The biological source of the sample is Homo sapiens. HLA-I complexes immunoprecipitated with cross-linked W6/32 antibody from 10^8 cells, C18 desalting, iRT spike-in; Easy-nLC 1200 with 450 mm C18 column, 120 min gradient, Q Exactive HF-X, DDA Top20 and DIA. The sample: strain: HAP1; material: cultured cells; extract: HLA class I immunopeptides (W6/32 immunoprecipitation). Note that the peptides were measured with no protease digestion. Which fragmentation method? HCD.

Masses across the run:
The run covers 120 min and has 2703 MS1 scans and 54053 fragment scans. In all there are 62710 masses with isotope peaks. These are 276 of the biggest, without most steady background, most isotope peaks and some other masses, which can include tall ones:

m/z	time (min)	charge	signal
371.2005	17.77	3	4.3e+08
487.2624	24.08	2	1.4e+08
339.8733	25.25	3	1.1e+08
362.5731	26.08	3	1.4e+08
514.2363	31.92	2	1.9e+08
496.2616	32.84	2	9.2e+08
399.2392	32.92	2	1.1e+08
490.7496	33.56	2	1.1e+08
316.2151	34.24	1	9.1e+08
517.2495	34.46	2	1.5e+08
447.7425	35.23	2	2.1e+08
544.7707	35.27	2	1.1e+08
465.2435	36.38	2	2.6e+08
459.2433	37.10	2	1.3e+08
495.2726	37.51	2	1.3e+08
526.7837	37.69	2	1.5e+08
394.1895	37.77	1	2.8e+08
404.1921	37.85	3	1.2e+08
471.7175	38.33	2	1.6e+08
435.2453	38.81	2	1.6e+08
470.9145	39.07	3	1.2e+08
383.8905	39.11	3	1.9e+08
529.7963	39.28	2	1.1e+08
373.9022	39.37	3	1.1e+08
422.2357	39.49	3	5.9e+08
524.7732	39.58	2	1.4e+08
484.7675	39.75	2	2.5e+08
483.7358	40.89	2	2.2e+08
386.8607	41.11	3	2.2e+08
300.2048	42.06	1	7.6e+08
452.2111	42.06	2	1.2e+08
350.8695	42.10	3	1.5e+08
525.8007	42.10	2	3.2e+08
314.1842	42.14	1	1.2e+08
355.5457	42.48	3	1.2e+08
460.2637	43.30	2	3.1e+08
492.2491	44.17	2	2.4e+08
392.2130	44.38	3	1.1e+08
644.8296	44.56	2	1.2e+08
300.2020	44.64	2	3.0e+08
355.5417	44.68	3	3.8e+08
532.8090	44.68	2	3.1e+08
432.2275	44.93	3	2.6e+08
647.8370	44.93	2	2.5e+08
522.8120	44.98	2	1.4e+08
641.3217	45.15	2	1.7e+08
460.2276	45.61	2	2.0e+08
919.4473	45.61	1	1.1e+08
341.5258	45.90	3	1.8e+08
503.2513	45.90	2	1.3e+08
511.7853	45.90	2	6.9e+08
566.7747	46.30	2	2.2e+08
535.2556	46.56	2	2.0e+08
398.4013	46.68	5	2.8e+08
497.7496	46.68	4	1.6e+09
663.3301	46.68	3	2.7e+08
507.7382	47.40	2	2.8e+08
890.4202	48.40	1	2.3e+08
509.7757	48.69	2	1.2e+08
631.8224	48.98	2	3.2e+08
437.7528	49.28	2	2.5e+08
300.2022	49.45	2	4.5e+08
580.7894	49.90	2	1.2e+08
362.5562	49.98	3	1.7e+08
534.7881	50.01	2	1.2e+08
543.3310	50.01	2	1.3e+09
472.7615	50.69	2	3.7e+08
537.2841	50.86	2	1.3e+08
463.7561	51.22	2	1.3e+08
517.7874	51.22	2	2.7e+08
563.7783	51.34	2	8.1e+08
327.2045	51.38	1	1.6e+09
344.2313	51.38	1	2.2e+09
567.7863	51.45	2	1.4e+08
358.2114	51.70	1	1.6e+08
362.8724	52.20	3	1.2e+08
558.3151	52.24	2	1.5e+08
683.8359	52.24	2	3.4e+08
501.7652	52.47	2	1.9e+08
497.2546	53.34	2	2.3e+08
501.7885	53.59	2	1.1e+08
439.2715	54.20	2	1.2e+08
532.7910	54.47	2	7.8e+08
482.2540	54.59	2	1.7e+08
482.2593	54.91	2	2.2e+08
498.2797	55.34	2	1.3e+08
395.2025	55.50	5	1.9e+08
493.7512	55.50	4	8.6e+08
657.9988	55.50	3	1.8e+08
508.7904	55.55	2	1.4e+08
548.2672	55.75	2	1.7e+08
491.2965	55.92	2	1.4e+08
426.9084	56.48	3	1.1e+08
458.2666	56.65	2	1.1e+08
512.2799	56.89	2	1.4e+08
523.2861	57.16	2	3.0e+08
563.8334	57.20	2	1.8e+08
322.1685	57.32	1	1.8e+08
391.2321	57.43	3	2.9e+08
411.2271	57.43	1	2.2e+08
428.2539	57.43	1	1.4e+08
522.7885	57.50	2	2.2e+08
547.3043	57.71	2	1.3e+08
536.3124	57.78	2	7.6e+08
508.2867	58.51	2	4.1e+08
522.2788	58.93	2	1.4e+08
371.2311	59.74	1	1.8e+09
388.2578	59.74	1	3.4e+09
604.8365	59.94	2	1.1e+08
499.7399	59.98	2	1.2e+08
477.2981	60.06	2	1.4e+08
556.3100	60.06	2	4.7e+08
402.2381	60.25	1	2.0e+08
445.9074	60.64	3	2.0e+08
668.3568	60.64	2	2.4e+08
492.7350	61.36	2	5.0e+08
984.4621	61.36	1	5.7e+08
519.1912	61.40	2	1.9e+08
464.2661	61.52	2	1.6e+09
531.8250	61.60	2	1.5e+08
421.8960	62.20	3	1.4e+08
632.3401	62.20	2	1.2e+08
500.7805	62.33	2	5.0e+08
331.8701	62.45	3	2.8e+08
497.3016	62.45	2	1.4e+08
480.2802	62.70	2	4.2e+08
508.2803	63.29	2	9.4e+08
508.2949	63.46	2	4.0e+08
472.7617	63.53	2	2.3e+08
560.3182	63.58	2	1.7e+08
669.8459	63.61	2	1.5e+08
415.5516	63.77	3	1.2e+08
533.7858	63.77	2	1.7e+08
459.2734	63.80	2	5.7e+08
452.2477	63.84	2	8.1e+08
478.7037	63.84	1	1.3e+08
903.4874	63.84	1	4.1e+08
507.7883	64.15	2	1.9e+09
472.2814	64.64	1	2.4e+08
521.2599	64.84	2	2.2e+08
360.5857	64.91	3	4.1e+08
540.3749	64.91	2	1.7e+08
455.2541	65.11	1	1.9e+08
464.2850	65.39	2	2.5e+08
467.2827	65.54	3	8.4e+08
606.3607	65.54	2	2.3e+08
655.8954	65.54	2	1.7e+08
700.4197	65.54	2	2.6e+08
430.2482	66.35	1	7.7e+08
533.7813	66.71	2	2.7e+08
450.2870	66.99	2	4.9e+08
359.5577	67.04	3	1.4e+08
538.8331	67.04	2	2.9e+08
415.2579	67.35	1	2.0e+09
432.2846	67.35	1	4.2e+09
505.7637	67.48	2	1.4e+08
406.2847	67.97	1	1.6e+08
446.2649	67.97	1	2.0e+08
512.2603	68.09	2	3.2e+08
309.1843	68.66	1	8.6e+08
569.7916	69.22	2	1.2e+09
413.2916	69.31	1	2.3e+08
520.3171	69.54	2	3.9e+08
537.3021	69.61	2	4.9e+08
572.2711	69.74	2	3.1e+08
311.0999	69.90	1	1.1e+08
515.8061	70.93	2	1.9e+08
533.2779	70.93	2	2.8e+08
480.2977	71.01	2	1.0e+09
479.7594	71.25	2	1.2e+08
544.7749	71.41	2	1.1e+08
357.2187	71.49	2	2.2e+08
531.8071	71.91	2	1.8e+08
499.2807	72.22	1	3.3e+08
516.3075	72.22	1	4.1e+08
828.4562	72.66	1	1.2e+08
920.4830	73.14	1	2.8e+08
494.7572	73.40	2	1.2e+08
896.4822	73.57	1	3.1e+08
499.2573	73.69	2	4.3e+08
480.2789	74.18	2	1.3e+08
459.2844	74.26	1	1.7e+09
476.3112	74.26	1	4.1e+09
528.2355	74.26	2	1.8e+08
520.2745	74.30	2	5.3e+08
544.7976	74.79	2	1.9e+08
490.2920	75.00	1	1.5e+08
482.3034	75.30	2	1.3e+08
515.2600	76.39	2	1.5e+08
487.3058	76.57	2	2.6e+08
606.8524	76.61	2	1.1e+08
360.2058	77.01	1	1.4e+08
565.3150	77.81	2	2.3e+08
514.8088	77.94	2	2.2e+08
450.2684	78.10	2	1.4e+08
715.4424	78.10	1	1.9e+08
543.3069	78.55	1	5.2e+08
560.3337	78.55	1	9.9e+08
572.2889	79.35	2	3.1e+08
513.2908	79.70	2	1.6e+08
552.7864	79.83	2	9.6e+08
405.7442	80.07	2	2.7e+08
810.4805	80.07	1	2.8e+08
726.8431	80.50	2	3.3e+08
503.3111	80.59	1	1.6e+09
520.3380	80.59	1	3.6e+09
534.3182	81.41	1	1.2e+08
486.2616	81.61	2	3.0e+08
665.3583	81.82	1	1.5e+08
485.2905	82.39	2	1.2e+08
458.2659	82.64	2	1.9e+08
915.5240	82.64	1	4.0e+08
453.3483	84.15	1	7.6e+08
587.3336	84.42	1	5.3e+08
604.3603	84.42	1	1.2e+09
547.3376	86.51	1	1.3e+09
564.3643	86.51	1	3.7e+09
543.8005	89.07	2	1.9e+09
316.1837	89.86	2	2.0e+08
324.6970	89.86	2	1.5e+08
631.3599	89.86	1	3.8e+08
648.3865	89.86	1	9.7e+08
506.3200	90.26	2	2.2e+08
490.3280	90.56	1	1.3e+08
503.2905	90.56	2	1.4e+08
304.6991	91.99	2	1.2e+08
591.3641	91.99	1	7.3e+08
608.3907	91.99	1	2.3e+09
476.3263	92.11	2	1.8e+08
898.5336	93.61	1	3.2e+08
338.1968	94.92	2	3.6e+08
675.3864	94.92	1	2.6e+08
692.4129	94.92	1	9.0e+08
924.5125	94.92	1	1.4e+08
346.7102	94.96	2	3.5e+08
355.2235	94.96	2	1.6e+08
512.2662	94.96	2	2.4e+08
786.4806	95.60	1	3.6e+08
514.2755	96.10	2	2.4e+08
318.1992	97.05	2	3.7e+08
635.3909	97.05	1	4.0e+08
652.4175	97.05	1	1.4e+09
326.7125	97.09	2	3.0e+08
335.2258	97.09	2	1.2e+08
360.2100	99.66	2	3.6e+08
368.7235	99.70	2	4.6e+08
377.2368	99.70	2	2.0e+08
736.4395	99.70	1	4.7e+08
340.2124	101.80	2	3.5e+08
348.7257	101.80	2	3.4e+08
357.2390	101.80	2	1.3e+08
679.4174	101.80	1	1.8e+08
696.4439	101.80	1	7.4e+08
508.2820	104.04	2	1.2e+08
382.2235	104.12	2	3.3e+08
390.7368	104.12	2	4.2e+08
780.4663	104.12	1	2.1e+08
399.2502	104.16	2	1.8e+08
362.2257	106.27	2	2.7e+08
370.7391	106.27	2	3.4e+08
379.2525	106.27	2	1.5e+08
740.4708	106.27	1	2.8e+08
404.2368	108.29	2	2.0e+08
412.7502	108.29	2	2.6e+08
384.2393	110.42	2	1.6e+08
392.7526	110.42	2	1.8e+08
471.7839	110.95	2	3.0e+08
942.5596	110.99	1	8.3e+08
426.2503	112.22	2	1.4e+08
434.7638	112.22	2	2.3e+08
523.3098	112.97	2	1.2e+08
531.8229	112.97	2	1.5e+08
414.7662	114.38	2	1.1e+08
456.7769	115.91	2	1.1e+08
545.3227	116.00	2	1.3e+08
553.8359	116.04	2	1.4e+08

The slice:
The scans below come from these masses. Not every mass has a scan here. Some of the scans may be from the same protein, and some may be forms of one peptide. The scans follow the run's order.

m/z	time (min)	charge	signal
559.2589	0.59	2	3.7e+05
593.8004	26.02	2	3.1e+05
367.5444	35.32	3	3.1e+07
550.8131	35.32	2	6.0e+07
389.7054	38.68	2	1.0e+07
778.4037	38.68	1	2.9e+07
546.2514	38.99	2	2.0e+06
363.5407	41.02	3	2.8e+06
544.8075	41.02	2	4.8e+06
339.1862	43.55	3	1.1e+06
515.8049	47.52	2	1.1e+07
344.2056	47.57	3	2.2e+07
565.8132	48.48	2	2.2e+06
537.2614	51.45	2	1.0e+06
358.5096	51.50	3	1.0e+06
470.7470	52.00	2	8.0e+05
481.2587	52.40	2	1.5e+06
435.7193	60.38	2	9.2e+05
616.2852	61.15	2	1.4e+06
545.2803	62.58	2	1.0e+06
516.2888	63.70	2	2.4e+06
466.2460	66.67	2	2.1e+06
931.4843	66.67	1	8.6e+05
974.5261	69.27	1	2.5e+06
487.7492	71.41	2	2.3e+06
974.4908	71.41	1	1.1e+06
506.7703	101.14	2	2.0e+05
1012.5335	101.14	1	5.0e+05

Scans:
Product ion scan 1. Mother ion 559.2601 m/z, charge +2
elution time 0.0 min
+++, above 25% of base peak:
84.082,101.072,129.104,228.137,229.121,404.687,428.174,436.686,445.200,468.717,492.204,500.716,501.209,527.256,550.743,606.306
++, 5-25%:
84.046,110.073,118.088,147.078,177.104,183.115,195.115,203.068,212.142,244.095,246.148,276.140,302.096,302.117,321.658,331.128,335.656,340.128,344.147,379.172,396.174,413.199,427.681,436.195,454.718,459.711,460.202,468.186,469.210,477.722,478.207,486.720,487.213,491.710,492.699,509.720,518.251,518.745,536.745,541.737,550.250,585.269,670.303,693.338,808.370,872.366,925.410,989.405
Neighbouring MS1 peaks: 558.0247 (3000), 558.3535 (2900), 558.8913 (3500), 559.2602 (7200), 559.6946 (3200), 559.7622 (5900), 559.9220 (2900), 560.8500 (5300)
Likeliest peptide: KM[Oxidation]QEHSDQV
Certainty: 99%
Next best: none
Protein: DNA replication licensing factor MCM7 (MCM7, P33993)
Labelled peaks: 118.09 is y1, 246.15 is y2, 585.27 is y5, 989.41 is y8, 276.14 is b2, 670.30 is b5, 335.66 is b5 2+, 379.17 is b6 2+, 872.37 is b7, 436.69 is b7 2+, 500.72 is b8 2+, 228.14 is y2-H2O, 229.12 is y2-NH3, 344.15 is y3-NH3, 925.41 is y8-CH4SO, 212.14 is b2-CH4SO, 606.31 is b5-CH4SO, 693.34 is b6-CH4SO, 808.37 is b7-CH4SO, 427.68 is b7-H2O 2+, 428.17 is b7-NH3 2+, 491.71 is b8-H2O 2+, 492.20 is b8-NH3 2+, 527.26 is precursor-CH4SO 2+, 550.25 is precursor-H2O 2+, 550.74 is precursor-NH3 2+, 331.13 is int(SDQ), 340.13 is int(HSD), 468.19 is int(HSDQ), 84.05 is imm(E-H2O), 84.08 is imm(K-NH3), 101.07 is imm(Q), 110.07 is imm(H), 492.70 is b8-NH3 2+ M+1, 501.21 is b8 2+ M+1

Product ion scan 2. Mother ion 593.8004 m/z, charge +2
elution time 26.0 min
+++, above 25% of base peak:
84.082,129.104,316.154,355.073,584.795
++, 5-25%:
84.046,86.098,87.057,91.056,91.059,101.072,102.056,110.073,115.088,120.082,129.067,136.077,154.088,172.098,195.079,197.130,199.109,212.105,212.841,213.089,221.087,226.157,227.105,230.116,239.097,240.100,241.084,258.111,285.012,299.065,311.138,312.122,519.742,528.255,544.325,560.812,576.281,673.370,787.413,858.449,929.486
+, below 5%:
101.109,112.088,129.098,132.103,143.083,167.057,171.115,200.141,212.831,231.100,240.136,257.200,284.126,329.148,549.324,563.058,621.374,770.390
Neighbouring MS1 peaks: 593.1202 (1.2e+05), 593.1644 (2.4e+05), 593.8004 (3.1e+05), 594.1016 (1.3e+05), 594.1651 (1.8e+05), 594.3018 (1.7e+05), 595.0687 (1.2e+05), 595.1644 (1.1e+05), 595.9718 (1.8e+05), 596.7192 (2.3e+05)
Likeliest peptide: QEAANERQQL
Certainty: 99%
Next best: none
Protein: Amyloid-beta precursor protein (APP, P05067)
Labelled peaks: 132.10 is y1, 544.33 is y4, 673.37 is y5, 787.41 is y6, 858.45 is y7, 929.49 is y8, 258.11 is b2, 329.15 is b3, 528.26 is b9 2+, 770.39 is y6-NH3, 240.10 is b2-H2O, 241.08 is b2-NH3, 311.14 is b3-H2O, 312.12 is b3-NH3, 519.74 is b9-NH3 2+, 101.07 is a1, 230.12 is a2, 584.80 is precursor-H2O 2+, 84.05 is imm(E-H2O), 86.10 is imm(L/I), 87.06 is imm(N), 102.06 is imm(E), 112.09 is imm(R-NH3)

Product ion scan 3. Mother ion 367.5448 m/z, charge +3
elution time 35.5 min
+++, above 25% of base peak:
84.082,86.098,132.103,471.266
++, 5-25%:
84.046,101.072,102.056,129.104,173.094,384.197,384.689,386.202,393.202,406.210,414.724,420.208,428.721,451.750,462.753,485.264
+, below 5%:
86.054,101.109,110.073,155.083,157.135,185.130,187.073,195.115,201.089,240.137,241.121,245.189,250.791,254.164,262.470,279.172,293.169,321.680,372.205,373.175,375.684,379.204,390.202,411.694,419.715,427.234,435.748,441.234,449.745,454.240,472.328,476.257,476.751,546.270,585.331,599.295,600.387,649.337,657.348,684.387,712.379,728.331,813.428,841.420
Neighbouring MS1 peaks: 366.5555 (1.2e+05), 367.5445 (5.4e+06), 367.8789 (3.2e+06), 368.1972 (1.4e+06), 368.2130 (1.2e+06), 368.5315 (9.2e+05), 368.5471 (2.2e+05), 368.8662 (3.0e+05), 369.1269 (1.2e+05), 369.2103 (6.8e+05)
Likeliest peptide: KEDQQRALL
Certainty: 99%
Next best: none
Protein: Microtubule cross-linking factor 2 (MTCL2, O94964)
Labelled peaks: 132.10 is y1, 245.19 is y2, 472.33 is y4, 600.39 is y5, 373.18 is b3, 393.20 is b6 2+, 428.72 is b7 2+, 485.26 is b8 2+, 240.14 is b2-H2O, 241.12 is b2-NH3, 384.20 is b6-H2O 2+, 384.69 is b6-NH3 2+, 419.72 is b7-H2O 2+, 420.21 is b7-NH3 2+, 476.26 is b8-H2O 2+, 476.75 is b8-NH3 2+, 101.11 is a1, 157.14 is int(AL-CO), 185.13 is int(AL), 84.05 is imm(E-H2O), 84.08 is imm(K-NH3), 86.10 is imm(L/I), 101.07 is imm(Q), 102.06 is imm(E)

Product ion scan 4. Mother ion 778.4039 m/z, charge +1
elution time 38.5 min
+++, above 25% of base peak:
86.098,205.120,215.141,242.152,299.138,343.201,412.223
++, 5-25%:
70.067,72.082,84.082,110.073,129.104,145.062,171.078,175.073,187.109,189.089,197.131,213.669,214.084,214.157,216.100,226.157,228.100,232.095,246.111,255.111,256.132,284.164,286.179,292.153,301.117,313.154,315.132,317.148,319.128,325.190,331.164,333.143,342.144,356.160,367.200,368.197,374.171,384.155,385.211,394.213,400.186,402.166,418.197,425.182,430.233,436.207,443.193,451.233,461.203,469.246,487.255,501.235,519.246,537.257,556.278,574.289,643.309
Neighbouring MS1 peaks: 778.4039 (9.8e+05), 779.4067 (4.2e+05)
Likeliest peptide: GAITSGSSV
Certainty: 99%
Next best: none
Protein: Unconventional myosin-X (MYO10, Q9HD67)
Labelled peaks: 205.12 is y2, 292.15 is y3, 436.21 is y5, 537.26 is y6, 242.15 is b3, 343.20 is b4, 430.23 is b5, 487.26 is b6, 574.29 is b7, 187.11 is y2-H2O, 331.16 is y4-H2O, 418.20 is y5-H2O, 519.25 is y6-H2O, 325.19 is b4-H2O, 412.22 is b5-H2O, 469.25 is b6-H2O, 556.28 is b7-H2O, 643.31 is b8-H2O, 214.16 is a3, 145.06 is int(SG), 171.08 is int(TS-H2O), 175.07 is int(SS), 189.09 is int(TS), 197.13 is int(IT-H2O), 214.08 is int(SGS-H2O), 215.14 is int(IT), 228.10 is int(TSG-H2O), 232.10 is int(SGS), 246.11 is int(TSG), 286.18 is int(AIT), 319.13 is int(SGSS), 333.14 is int(TSGS), 72.08 is imm(V), 86.10 is imm(L/I)

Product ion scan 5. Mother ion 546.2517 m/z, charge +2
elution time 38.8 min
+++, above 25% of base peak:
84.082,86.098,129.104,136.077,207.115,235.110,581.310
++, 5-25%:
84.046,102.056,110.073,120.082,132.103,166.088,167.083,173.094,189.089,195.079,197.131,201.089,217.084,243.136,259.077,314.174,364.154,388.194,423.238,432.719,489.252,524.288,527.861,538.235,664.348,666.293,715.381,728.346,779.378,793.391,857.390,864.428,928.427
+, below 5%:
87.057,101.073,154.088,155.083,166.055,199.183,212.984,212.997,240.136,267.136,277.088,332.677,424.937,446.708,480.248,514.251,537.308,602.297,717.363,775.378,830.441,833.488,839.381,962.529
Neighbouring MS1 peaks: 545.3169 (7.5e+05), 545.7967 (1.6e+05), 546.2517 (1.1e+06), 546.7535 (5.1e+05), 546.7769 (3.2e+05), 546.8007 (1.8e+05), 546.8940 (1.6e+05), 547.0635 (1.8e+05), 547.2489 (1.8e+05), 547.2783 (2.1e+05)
Likeliest peptide: YAEM[Oxidation]GTRTF
Certainty: 99%
Next best: none
Protein: UDP-glucose:glycoprotein glucosyltransferase 2 (UGGT2, Q9NYU1)
Labelled peaks: 166.09 is y1, 267.14 is y2, 423.24 is y3, 524.29 is y4, 581.31 is y5, 728.35 is y6, 857.39 is y7, 928.43 is y8, 235.11 is b2, 364.15 is b3, 664.35 is y6-CH4SO, 793.39 is y7-CH4SO, 839.38 is y7-H2O, 864.43 is y8-CH4SO, 207.12 is a2, 514.25 is precursor-CH4SO 2+, 173.09 is int(AE-CO), 201.09 is int(AE), 259.08 is int(EM[Oxidation]-H2O), 277.09 is int(EM[Oxidation]), 84.05 is imm(E-H2O), 102.06 is imm(E), 120.08 is imm(F), 136.08 is imm(Y)

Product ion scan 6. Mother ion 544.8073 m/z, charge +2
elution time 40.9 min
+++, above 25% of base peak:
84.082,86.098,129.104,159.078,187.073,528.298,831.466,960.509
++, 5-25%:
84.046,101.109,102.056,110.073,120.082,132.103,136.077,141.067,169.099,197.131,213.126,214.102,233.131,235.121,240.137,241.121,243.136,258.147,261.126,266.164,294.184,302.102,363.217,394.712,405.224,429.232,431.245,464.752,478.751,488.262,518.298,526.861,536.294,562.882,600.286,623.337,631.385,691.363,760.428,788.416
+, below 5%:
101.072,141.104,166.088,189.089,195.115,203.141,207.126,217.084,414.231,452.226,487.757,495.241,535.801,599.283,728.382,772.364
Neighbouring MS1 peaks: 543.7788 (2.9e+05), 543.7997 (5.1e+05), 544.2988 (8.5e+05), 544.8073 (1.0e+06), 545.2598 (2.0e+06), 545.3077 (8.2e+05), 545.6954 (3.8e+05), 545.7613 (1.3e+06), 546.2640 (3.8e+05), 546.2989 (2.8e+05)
Likeliest peptide: KEAELTREL
Certainty: 99%
Next best: none
Protein: Unconventional myosin-X (MYO10, Q9HD67)
Labelled peaks: 132.10 is y1, 518.30 is y4, 631.39 is y5, 760.43 is y6, 831.47 is y7, 960.51 is y8, 258.15 is b2, 243.14 is y2-H2O, 240.14 is b2-H2O, 241.12 is b2-NH3, 101.11 is a1, 535.80 is precursor-H2O 2+, 536.29 is precursor-NH3 2+, 84.05 is imm(E-H2O), 84.08 is imm(K-NH3), 86.10 is imm(L/I), 102.06 is imm(E)
Looks chimeric with: GEDPYPHKF (2+), giving 166.09 is y1, 187.07 is b2, 294.18 is y2, 302.10 is b3, 431.25 is y3, 528.30 is y4, 691.36 is y5, 788.42 is y6

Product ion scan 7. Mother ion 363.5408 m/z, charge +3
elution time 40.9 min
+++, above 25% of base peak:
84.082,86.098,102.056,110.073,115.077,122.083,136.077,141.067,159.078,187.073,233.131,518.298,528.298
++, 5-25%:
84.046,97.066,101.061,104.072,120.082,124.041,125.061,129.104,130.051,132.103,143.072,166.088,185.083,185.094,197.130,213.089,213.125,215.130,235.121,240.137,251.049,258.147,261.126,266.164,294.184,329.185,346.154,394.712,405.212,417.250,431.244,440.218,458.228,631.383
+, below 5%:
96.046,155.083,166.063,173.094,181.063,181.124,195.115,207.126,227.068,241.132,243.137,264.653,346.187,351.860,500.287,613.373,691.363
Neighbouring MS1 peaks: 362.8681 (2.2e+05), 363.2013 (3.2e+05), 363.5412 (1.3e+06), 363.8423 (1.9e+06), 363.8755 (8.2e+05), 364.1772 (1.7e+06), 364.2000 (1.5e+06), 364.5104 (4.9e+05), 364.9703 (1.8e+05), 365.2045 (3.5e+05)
The same neutral mass as scan 6, at another charge and at about the same time. Recurring here: scan 6's b2, y1, y4 and y5.
Likeliest peptide: KEAELTREL
Certainty: 99%
Next best: none
Protein: Unconventional myosin-X (MYO10, Q9HD67)
Labelled peaks: 132.10 is y1, 417.25 is y3, 518.30 is y4, 631.38 is y5, 258.15 is b2, 329.19 is b3, 458.23 is b4, 243.14 is y2-H2O, 500.29 is y4-H2O, 613.37 is y5-H2O, 240.14 is b2-H2O, 440.22 is b4-H2O, 84.05 is imm(E-H2O), 84.08 is imm(K-NH3), 86.10 is imm(L/I), 102.06 is imm(E)

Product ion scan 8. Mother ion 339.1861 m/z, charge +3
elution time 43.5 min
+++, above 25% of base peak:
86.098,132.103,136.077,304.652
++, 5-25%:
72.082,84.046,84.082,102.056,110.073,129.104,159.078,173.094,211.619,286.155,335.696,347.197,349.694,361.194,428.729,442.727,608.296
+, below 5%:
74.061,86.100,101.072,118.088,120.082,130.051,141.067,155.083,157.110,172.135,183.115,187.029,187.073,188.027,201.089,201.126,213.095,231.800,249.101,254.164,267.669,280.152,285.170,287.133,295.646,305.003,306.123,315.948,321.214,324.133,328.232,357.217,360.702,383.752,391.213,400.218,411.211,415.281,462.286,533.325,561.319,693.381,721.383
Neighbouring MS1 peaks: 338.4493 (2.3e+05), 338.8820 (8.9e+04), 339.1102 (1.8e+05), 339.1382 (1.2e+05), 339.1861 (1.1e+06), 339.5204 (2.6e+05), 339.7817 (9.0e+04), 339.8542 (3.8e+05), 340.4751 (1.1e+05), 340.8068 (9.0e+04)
Likeliest peptide: GEHAGRIYL
Certainty: 98%
Next best: none
Protein: Enhancer of mRNA-decapping protein 3 (EDC3, Q96F86)
Labelled peaks: 132.10 is y1, 187.07 is b2, 324.13 is b3, 608.30 is b6, 304.65 is b6 2+, 721.38 is b7, 361.19 is b7 2+, 442.73 is b8 2+, 306.12 is b3-H2O, 295.65 is b6-H2O 2+, 159.08 is a2, 693.38 is a7, 285.17 is int(AGR), 84.05 is imm(E-H2O), 86.10 is imm(L/I), 102.06 is imm(E), 110.07 is imm(H), 136.08 is imm(Y)

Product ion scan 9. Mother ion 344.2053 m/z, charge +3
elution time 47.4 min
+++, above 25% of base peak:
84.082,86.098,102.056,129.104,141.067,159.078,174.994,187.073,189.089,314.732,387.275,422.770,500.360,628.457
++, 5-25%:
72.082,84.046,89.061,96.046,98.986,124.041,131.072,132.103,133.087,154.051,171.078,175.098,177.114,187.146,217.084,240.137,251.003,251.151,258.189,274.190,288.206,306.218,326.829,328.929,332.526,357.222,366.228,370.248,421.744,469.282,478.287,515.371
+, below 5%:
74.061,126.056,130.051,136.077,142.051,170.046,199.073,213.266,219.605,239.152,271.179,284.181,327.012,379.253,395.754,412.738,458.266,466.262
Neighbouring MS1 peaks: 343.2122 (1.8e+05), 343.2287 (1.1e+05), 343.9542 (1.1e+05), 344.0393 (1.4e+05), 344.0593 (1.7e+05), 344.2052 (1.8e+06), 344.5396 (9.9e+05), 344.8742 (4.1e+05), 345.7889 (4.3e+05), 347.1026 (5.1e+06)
Likeliest peptide: GESEKLVRL
Certainty: 99%
Next best: none
Protein: Katanin p60 ATPase-containing subunit A1 (KATNA1, O75449) (or a close relative)
Labelled peaks: 132.10 is y1, 288.21 is y2, 387.28 is y3, 500.36 is y4, 628.46 is y5, 314.73 is y5 2+, 379.25 is y6 2+, 422.77 is y7 2+, 187.07 is b2, 271.18 is y2-NH3, 370.25 is y3-NH3, 306.22 is y5-NH3 2+, 478.29 is y8-H2O 2+, 159.08 is a2, 189.09 is int(ES-CO), 199.07 is int(ES-H2O), 217.08 is int(ES), 458.27 is int(SEKL), 72.08 is imm(V), 84.05 is imm(E-H2O), 84.08 is imm(K-NH3), 86.10 is imm(L/I), 102.06 is imm(E)

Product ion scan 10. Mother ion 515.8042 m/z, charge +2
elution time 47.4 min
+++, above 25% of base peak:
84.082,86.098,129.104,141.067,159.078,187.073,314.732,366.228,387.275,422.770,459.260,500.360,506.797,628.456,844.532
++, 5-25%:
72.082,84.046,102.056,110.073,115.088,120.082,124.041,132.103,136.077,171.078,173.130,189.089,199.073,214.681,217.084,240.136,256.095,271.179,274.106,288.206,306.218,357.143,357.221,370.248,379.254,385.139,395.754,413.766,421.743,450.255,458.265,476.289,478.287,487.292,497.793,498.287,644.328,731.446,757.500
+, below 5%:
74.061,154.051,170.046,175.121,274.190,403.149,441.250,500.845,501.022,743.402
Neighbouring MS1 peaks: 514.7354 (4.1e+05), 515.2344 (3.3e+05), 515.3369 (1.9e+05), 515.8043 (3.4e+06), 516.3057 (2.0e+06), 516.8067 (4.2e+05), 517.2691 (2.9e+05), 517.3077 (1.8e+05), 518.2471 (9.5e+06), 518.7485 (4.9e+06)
The same neutral mass as scan 9, in a different charge state and at about the same time. Recurring here: scan 9's y1, y2, y3, y4, y5, y5 2+, y6 2+ and y7 2+.
Likeliest peptide: GESEKLVRL
Certainty: 99%
Next best: none
Protein: Katanin p60 ATPase-containing subunit A1 (KATNA1, O75449) (or a close relative)
Labelled peaks: 132.10 is y1, 288.21 is y2, 387.28 is y3, 500.36 is y4, 628.46 is y5, 314.73 is y5 2+, 757.50 is y6, 379.25 is y6 2+, 844.53 is y7, 422.77 is y7 2+, 487.29 is y8 2+, 187.07 is b2, 274.11 is b3, 403.15 is b4, 644.33 is b6, 743.40 is b7, 450.26 is b8 2+, 271.18 is y2-NH3, 370.25 is y3-NH3, 306.22 is y5-NH3 2+, 413.77 is y7-H2O 2+, 478.29 is y8-H2O 2+, 256.10 is b3-H2O, 385.14 is b4-H2O, 441.25 is b8-H2O 2+, 159.08 is a2, 506.80 is precursor-H2O 2+, 189.09 is int(ES-CO), 199.07 is int(ES-H2O), 217.08 is int(ES), 458.27 is int(SEKL), 72.08 is imm(V), 84.05 is imm(E-H2O), 84.08 is imm(K-NH3), 86.10 is imm(L/I), 102.06 is imm(E)

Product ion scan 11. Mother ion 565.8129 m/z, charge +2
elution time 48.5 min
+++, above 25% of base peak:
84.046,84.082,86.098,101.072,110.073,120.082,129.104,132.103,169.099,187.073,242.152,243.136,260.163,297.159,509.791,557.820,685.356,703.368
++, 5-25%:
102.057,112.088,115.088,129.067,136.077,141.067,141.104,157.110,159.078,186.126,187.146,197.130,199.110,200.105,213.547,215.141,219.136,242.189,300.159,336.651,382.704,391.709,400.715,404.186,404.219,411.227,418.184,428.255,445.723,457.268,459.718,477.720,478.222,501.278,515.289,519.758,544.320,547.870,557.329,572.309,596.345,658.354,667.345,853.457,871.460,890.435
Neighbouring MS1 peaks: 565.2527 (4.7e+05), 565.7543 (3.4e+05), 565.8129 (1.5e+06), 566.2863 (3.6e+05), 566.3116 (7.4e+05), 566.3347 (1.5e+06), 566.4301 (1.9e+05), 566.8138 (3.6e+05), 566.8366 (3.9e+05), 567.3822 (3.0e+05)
Likeliest peptide: GELKSSTPAQL
Certainty: 99%
Next best: none
Protein: Host cell factor 1 (HCFC1, P51610)
Labelled peaks: 132.10 is y1, 260.16 is y2, 187.07 is b2, 300.16 is b3, 428.26 is b4, 515.29 is b5, 703.37 is b7, 400.72 is b8 2+, 871.46 is b9, 242.15 is y2-H2O, 243.14 is y2-NH3, 411.23 is b4-NH3, 685.36 is b7-H2O, 391.71 is b8-H2O 2+, 853.46 is b9-H2O, 159.08 is a2, 297.16 is int(PAQ), 404.22 is int(KSST), 84.05 is imm(E-H2O), 84.08 is imm(K-NH3), 86.10 is imm(L/I), 101.07 is imm(Q), 102.06 is imm(E)

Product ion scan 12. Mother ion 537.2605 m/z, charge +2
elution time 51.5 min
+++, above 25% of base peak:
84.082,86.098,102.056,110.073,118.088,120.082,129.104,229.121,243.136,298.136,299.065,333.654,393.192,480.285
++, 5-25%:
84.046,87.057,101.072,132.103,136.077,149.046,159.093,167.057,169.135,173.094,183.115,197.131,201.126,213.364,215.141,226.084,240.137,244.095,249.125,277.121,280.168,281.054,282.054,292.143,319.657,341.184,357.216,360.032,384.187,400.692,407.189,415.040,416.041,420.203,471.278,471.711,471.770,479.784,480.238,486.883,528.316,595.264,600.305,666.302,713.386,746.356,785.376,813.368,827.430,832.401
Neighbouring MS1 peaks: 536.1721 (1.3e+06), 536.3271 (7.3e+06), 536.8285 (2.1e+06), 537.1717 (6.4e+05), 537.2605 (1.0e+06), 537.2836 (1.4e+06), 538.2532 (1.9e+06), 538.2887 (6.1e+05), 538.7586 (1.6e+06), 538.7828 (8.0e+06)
Likeliest peptide: REGHDAFEL
Certainty: 99%
Next best: none
Protein: Abscission/NoCut checkpoint regulator (ZFYVE19, Q96K21)
Labelled peaks: 132.10 is y1, 480.24 is b4, 595.26 is b5, 298.14 is b5 2+, 666.30 is b6, 333.65 is b6 2+, 813.37 is b7, 407.19 is b7 2+, 471.71 is b8 2+, 243.14 is y2-H2O, 785.38 is a7, 84.05 is imm(E-H2O), 86.10 is imm(L/I), 102.06 is imm(E), 110.07 is imm(H), 120.08 is imm(F)

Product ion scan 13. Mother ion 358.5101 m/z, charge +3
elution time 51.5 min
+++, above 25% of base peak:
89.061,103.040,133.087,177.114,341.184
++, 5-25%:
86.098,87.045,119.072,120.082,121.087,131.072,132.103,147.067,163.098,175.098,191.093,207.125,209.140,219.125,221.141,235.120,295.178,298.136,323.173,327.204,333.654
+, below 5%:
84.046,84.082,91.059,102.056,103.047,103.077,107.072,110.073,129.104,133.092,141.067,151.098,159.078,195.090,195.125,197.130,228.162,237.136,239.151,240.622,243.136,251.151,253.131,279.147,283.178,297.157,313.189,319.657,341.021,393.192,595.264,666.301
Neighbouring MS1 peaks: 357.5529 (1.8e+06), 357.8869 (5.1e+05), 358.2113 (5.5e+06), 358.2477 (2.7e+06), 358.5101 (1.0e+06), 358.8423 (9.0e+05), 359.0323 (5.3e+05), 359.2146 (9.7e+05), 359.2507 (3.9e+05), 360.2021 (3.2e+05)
The same neutral mass as scan 12, at another charge and at about the same time. Shared peaks include scan 12's b5, b5 2+, b6, b6 2+ and y1.
Likeliest peptide: REGHDAFEL
Certainty: 90%
Next best: none
Protein: Abscission/NoCut checkpoint regulator (ZFYVE19, Q96K21)
Labelled peaks: 132.10 is y1, 240.62 is b4 2+, 595.26 is b5, 298.14 is b5 2+, 666.30 is b6, 333.65 is b6 2+, 243.14 is y2-H2O, 84.05 is imm(E-H2O), 86.10 is imm(L/I), 102.06 is imm(E), 110.07 is imm(H), 120.08 is imm(F)

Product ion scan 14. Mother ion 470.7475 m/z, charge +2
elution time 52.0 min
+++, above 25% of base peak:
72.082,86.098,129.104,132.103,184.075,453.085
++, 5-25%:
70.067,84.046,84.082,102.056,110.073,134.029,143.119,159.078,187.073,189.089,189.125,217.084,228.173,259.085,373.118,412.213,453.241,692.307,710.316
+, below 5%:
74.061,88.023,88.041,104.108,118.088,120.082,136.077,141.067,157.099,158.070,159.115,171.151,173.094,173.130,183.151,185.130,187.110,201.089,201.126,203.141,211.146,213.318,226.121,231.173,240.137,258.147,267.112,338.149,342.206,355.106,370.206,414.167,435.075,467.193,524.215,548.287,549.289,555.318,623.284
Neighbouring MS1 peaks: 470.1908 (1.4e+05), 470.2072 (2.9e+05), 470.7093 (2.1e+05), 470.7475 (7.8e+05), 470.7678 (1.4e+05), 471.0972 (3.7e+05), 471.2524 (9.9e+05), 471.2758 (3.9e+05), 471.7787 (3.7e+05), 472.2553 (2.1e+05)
Likeliest peptide: AEHEGVSVL
Certainty: 95%
Next best: none
Protein: Glucoside xylosyltransferase 2 (GXYLT2, A0PJZ3)
Labelled peaks: 132.10 is y1, 231.17 is y2, 201.09 is b2, 338.15 is b3, 467.19 is b4, 524.22 is b5, 623.28 is b6, 710.32 is b7, 692.31 is b7-H2O, 173.09 is a2, 72.08 is imm(V), 84.05 is imm(E-H2O), 86.10 is imm(L/I), 102.06 is imm(E), 110.07 is imm(H)

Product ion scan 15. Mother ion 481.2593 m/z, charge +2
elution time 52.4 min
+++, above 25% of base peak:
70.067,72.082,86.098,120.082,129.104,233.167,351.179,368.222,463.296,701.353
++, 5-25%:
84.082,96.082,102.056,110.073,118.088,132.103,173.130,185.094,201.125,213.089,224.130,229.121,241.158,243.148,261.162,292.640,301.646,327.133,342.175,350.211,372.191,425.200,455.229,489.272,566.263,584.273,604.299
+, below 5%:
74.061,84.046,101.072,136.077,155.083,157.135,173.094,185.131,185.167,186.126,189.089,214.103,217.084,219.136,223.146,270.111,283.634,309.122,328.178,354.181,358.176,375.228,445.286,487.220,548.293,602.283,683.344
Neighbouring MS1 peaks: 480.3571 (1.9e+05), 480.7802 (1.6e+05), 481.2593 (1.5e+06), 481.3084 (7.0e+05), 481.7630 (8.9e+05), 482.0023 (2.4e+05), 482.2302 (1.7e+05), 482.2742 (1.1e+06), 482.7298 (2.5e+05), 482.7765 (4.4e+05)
Likeliest peptide: FLPDGGKEV
Certainty: 99%
Next best: none
Protein: Ribonuclease 3 (DROSHA, Q9NRR4)
Labelled peaks: 118.09 is y1, 375.23 is y3, 489.27 is y5, 604.30 is y6, 701.35 is y7, 351.18 is y7 2+, 261.16 is b2, 229.12 is y2-H2O, 683.34 is y7-H2O, 342.18 is y7-H2O 2+, 455.23 is b4-H2O, 233.17 is a2, 185.09 is int(PD-CO), 186.13 is int(GK), 213.09 is int(PD), 243.15 is int(GGK), 270.11 is int(PDG), 327.13 is int(PDGG), 358.18 is int(DGGK), 372.19 is int(GGKE), 584.27 is int(PDGGKE), 70.07 is imm(P), 72.08 is imm(V), 84.05 is imm(E-H2O), 84.08 is imm(K-NH3), 86.10 is imm(L/I), 102.06 is imm(E), 120.08 is imm(F)

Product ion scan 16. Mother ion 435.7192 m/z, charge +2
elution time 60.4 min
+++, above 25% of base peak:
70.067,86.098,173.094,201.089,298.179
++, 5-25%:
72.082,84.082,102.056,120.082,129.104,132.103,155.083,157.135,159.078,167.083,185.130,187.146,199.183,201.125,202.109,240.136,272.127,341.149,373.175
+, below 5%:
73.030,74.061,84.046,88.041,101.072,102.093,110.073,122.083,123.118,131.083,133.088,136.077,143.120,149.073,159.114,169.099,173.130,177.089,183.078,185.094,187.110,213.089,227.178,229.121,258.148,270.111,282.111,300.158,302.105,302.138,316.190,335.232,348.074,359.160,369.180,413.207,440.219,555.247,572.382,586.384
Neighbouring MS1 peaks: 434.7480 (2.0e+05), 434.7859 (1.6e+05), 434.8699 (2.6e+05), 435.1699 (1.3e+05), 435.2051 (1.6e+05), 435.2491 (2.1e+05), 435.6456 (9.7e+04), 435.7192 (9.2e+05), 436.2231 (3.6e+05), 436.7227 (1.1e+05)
Likeliest peptide: EAASVPEPA
Certainty: 98%
Next best: none
Protein: Cancer/testis antigen 47A (CT47A1, Q5JQC4) (or a close relative)
Labelled peaks: 187.11 is y2, 413.21 is y4, 201.09 is b2, 272.13 is b3, 359.16 is b4, 169.10 is y2-H2O, 183.08 is b2-H2O, 341.15 is b4-H2O, 440.22 is b5-H2O, 102.06 is a1, 173.09 is a2, 240.14 is int(ASV-H2O), 258.15 is int(ASV), 70.07 is imm(P), 72.08 is imm(V), 84.05 is imm(E-H2O)

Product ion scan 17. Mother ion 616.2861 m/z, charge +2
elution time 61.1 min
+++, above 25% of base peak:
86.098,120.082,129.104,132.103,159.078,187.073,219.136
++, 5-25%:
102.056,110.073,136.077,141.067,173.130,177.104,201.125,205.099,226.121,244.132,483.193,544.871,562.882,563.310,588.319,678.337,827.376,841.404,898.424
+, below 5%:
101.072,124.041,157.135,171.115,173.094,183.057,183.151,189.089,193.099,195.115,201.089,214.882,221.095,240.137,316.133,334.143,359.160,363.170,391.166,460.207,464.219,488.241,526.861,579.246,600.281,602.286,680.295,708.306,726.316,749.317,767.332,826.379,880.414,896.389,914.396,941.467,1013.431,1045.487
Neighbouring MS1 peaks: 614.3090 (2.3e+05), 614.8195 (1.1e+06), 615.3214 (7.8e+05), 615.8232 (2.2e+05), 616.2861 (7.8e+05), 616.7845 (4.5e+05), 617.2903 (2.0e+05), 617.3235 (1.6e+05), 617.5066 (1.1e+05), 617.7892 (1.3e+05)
Likeliest peptide: GEFGYDKDTSL
Certainty: 99%
Next best: none
Protein: Death-associated protein kinase 1 (DAPK1, P53355)
Labelled peaks: 132.10 is y1, 219.14 is y2, 563.31 is y5, 678.34 is y6, 841.40 is y7, 898.42 is y8, 1045.49 is y9, 187.07 is b2, 334.14 is b3, 391.17 is b4, 1013.43 is b9, 201.13 is y2-H2O, 880.41 is y8-H2O, 316.13 is b3-H2O, 159.08 is a2, 363.17 is a4, 177.10 is int(FG-CO), 189.09 is int(TS), 193.10 is int(GY-CO), 205.10 is int(FG), 221.10 is int(GY), 244.13 is int(DK), 359.16 is int(DKD), 460.21 is int(DKDT), 464.22 is int(GYDK), 483.19 is int(FGYD), 86.10 is imm(L/I), 102.06 is imm(E), 120.08 is imm(F), 136.08 is imm(Y)

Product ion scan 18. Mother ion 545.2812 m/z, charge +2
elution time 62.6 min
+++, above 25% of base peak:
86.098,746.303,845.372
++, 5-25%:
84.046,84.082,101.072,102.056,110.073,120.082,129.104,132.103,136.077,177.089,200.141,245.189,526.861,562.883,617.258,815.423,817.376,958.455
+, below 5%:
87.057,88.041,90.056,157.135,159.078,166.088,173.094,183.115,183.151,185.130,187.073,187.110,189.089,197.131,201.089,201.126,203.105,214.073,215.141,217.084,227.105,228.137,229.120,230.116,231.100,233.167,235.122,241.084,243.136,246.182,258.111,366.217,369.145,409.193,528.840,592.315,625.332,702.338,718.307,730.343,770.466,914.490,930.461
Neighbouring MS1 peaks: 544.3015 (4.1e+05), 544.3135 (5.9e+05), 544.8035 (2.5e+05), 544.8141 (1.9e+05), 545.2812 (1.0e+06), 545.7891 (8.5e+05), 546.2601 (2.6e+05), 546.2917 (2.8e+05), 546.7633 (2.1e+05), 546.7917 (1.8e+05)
Likeliest peptide: SEREDEVLL
Certainty: 99%
Next best: none
Protein: Diphosphoinositol polyphosphate phosphohydrolase 3-alpha (NUDT10, Q8NFP7) (or a close relative)
Labelled peaks: 132.10 is y1, 245.19 is y2, 217.08 is b2, 617.26 is b5, 746.30 is b6, 845.37 is b7, 958.46 is b8, 189.09 is a2, 718.31 is a6, 817.38 is a7, 930.46 is a8, 201.13 is int(EV-CO), 229.12 is int(EV), 84.05 is imm(E-H2O), 86.10 is imm(L/I), 88.04 is imm(D), 102.06 is imm(E)

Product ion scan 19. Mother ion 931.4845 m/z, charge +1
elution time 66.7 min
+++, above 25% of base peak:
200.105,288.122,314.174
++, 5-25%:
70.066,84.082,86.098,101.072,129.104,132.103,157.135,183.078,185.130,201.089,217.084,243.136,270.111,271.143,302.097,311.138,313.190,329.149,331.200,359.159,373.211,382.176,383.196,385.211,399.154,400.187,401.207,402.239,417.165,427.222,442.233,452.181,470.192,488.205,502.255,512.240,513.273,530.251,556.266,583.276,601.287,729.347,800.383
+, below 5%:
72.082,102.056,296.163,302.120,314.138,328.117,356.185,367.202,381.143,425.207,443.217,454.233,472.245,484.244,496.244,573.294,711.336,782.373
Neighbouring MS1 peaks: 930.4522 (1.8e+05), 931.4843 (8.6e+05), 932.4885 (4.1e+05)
Likeliest peptide: SEALEAQAL
Certainty: 98%
Next best: none
Protein: Cyclin-O (CCNO, P22674)
Labelled peaks: 132.10 is y1, 331.20 is y3, 402.24 is y4, 217.08 is b2, 288.12 is b3, 401.21 is b4, 530.25 is b5, 601.29 is b6, 729.35 is b7, 800.38 is b8, 185.13 is y2-H2O, 313.19 is y3-H2O, 385.21 is y4-NH3, 513.27 is y5-H2O, 383.20 is b4-H2O, 512.24 is b5-H2O, 583.28 is b6-H2O, 711.34 is b7-H2O, 782.37 is b8-H2O, 373.21 is a4, 502.26 is a5, 573.29 is a6, 183.08 is int(EA-H2O), 200.11 is int(AQ), 201.09 is int(EA), 243.14 is int(LE), 271.14 is int(AQA), 296.16 is int(EAL-H2O), 311.14 is int(EAQ-H2O), 314.17 is int(EAL), 329.15 is int(EAQ), 400.19 is int(EAQA), 442.23 is int(LEAQ), 443.22 is int(EALE), 86.10 is imm(L/I), 101.07 is imm(Q), 102.06 is imm(E)

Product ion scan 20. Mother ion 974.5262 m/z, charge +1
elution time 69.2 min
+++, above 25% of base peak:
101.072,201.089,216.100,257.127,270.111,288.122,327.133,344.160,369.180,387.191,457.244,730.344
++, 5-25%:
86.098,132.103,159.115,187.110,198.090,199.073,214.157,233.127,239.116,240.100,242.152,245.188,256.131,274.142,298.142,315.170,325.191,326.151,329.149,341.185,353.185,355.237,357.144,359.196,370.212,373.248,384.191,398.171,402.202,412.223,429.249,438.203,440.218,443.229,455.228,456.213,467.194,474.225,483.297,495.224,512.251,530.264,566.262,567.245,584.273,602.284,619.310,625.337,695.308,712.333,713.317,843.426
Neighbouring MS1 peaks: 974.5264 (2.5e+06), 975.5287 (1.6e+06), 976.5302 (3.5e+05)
Likeliest peptide: AESVSQQIL
Certainty: 99%
Next best: none
Protein: Active regulator of SIRT1 (RPS19BP1, Q86WX3)
Labelled peaks: 132.10 is y1, 245.19 is y2, 373.25 is y3, 201.09 is b2, 288.12 is b3, 387.19 is b4, 474.23 is b5, 602.28 is b6, 730.34 is b7, 843.43 is b8, 355.24 is y3-H2O, 483.30 is y4-H2O, 369.18 is b4-H2O, 456.21 is b5-H2O, 584.27 is b6-H2O, 712.33 is b7-H2O, 713.32 is b7-NH3, 359.20 is a4, 256.13 is int(SVS-H2O), 274.14 is int(SVS), 315.17 is int(VSQ), 326.15 is int(SQQ-H2O), 344.16 is int(SQQ), 370.21 is int(QQI), 402.20 is int(SVSQ), 443.23 is int(VSQQ), 457.24 is int(SQQI), 86.10 is imm(L/I), 101.07 is imm(Q)

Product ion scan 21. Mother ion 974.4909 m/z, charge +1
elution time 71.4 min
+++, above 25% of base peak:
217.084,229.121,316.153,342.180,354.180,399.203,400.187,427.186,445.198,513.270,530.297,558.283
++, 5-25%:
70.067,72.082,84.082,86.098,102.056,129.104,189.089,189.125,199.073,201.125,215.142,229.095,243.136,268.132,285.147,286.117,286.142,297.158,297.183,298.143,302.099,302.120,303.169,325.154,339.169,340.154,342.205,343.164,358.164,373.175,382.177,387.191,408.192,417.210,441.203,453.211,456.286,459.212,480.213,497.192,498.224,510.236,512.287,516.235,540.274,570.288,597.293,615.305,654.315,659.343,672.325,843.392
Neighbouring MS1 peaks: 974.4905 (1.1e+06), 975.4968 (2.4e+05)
Likeliest peptide: SEVELGGNGL
Certainty: 99%
Next best: none
Protein: Microtubule cross-linking factor 2 (MTCL2, O94964)
Labelled peaks: 189.13 is y2, 303.17 is y3, 417.21 is y5, 530.30 is y6, 659.34 is y7, 217.08 is b2, 316.15 is b3, 445.20 is b4, 558.28 is b5, 615.31 is b6, 672.33 is b7, 843.39 is b9, 342.18 is y4-H2O, 400.19 is y5-NH3, 513.27 is y6-NH3, 540.27 is b5-H2O, 597.29 is b6-H2O, 654.32 is b7-H2O, 189.09 is a2, 201.13 is int(EV-CO), 215.14 is int(EL-CO), 229.10 is int(GGN), 229.12 is int(EV), 243.14 is int(EL), 286.12 is int(GGNG), 340.15 is int(EVE-H2O), 342.21 is int(VEL), 358.16 is int(EVE), 72.08 is imm(V), 86.10 is imm(L/I), 102.06 is imm(E)

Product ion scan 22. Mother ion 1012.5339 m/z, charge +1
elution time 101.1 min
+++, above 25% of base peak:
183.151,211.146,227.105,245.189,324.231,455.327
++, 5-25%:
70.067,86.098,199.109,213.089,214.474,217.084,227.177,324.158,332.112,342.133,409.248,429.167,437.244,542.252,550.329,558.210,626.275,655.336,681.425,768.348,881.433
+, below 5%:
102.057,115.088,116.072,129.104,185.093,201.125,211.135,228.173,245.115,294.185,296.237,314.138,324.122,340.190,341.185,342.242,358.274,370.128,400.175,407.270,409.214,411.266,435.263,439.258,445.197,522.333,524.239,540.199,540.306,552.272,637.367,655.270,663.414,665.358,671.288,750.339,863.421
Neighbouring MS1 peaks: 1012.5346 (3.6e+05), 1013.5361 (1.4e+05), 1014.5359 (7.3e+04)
Likeliest peptide: SEDPEPLLL
Certainty: 99%
Next best: none
Protein: Cullin-9 (CUL9, Q8IWT3)
Labelled peaks: 245.19 is y2, 358.27 is y3, 455.33 is y4, 681.43 is y6, 217.08 is b2, 332.11 is b3, 429.17 is b4, 558.21 is b5, 768.35 is b7, 881.43 is b8, 227.18 is y2-H2O, 663.41 is y6-H2O, 540.20 is b5-H2O, 750.34 is b7-H2O, 863.42 is b8-H2O, 324.12 is int(EDP-H2O), 324.16 is int(PEP), 324.23 is int(PLL), 340.19 is int(EPL), 342.13 is int(EDP), 437.24 is int(PEPL), 550.33 is int(PEPLL), 70.07 is imm(P), 86.10 is imm(L/I), 102.06 is imm(E)

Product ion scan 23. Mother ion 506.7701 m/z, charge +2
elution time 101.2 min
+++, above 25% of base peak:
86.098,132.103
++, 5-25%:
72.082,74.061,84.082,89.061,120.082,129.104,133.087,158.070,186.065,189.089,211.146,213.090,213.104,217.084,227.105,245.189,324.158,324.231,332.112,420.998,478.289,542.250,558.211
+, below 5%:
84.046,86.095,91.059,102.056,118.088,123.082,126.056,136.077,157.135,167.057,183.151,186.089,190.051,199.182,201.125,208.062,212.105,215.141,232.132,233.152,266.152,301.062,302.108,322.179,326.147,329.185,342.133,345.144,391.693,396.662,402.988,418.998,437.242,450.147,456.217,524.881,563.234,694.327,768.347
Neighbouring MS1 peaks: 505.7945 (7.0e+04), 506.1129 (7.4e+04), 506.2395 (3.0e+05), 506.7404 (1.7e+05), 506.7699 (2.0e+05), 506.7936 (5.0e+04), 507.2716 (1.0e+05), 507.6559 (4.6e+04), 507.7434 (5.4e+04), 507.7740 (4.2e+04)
Same neutral mass as scan 22, in a different charge state and at about the same time. The peaks in common include scan 22's b2, b3, b5, b7 and y2.
Likeliest peptide: SEDPEPLLL
Certainty: 99%
Next best: none
Protein: Cullin-9 (CUL9, Q8IWT3)
Labelled peaks: 132.10 is y1, 245.19 is y2, 217.08 is b2, 332.11 is b3, 558.21 is b5, 768.35 is b7, 189.09 is a2, 324.16 is int(PEP), 324.23 is int(PLL), 342.13 is int(EDP), 437.24 is int(PEPL), 84.05 is imm(E-H2O), 86.10 is imm(L/I), 102.06 is imm(E)

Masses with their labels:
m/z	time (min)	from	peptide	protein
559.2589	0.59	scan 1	KM[Oxidation]QEHSDQV	MCM7
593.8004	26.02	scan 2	QEAANERQQL	APP
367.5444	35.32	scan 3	KEDQQRALL	MTCL2
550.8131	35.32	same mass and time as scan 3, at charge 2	KEDQQRALL	MTCL2
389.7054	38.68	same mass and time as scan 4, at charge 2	GAITSGSSV	MYO10
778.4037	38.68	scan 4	GAITSGSSV	MYO10
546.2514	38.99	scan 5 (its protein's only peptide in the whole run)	YAEM[Oxidation]GTRTF	UGGT2 (rests on one peptide)
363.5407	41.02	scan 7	KEAELTREL	MYO10
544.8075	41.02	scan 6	KEAELTREL	MYO10
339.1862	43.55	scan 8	GEHAGRIYL	EDC3
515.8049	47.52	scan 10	GESEKLVRL	KATNA1 (or a close relative)
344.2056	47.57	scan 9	GESEKLVRL	KATNA1 (or a close relative)
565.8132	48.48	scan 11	GELKSSTPAQL	HCFC1
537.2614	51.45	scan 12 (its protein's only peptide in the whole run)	REGHDAFEL	ZFYVE19 (rests on one peptide)
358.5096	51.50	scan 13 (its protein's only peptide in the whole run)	REGHDAFEL	ZFYVE19 (rests on one peptide)
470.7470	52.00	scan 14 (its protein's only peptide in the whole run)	AEHEGVSVL	GXYLT2 (rests on one peptide)
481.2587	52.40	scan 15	FLPDGGKEV	DROSHA
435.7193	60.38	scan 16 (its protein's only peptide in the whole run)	EAASVPEPA	CT47A1 (or a close relative) (rests on one peptide)
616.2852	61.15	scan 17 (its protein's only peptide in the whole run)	GEFGYDKDTSL	DAPK1 (rests on one peptide)
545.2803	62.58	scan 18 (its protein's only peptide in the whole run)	SEREDEVLL	NUDT10 (or a close relative) (rests on one peptide)
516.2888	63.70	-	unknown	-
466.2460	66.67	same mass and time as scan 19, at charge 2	SEALEAQAL	CCNO
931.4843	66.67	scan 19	SEALEAQAL	CCNO
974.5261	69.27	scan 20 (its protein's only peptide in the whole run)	AESVSQQIL	RPS19BP1 (rests on one peptide)
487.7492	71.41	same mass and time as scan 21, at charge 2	SEVELGGNGL	MTCL2
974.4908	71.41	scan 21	SEVELGGNGL	MTCL2
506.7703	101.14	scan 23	SEDPEPLLL	CUL9
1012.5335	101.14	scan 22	SEDPEPLLL	CUL9

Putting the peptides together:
- Scans 3 and 21: 2 peptides of Microtubule cross-linking factor 2 (MTCL2, O94964). These scans cover residues 863-871 and 1150-1159 of its 1661 residues.
- Scans 4, 6 and 7: 2 peptides of Unconventional myosin-X (MYO10, Q9HD67). These scans cover residues 870-878 and 1099-1107 of its 2058 residues.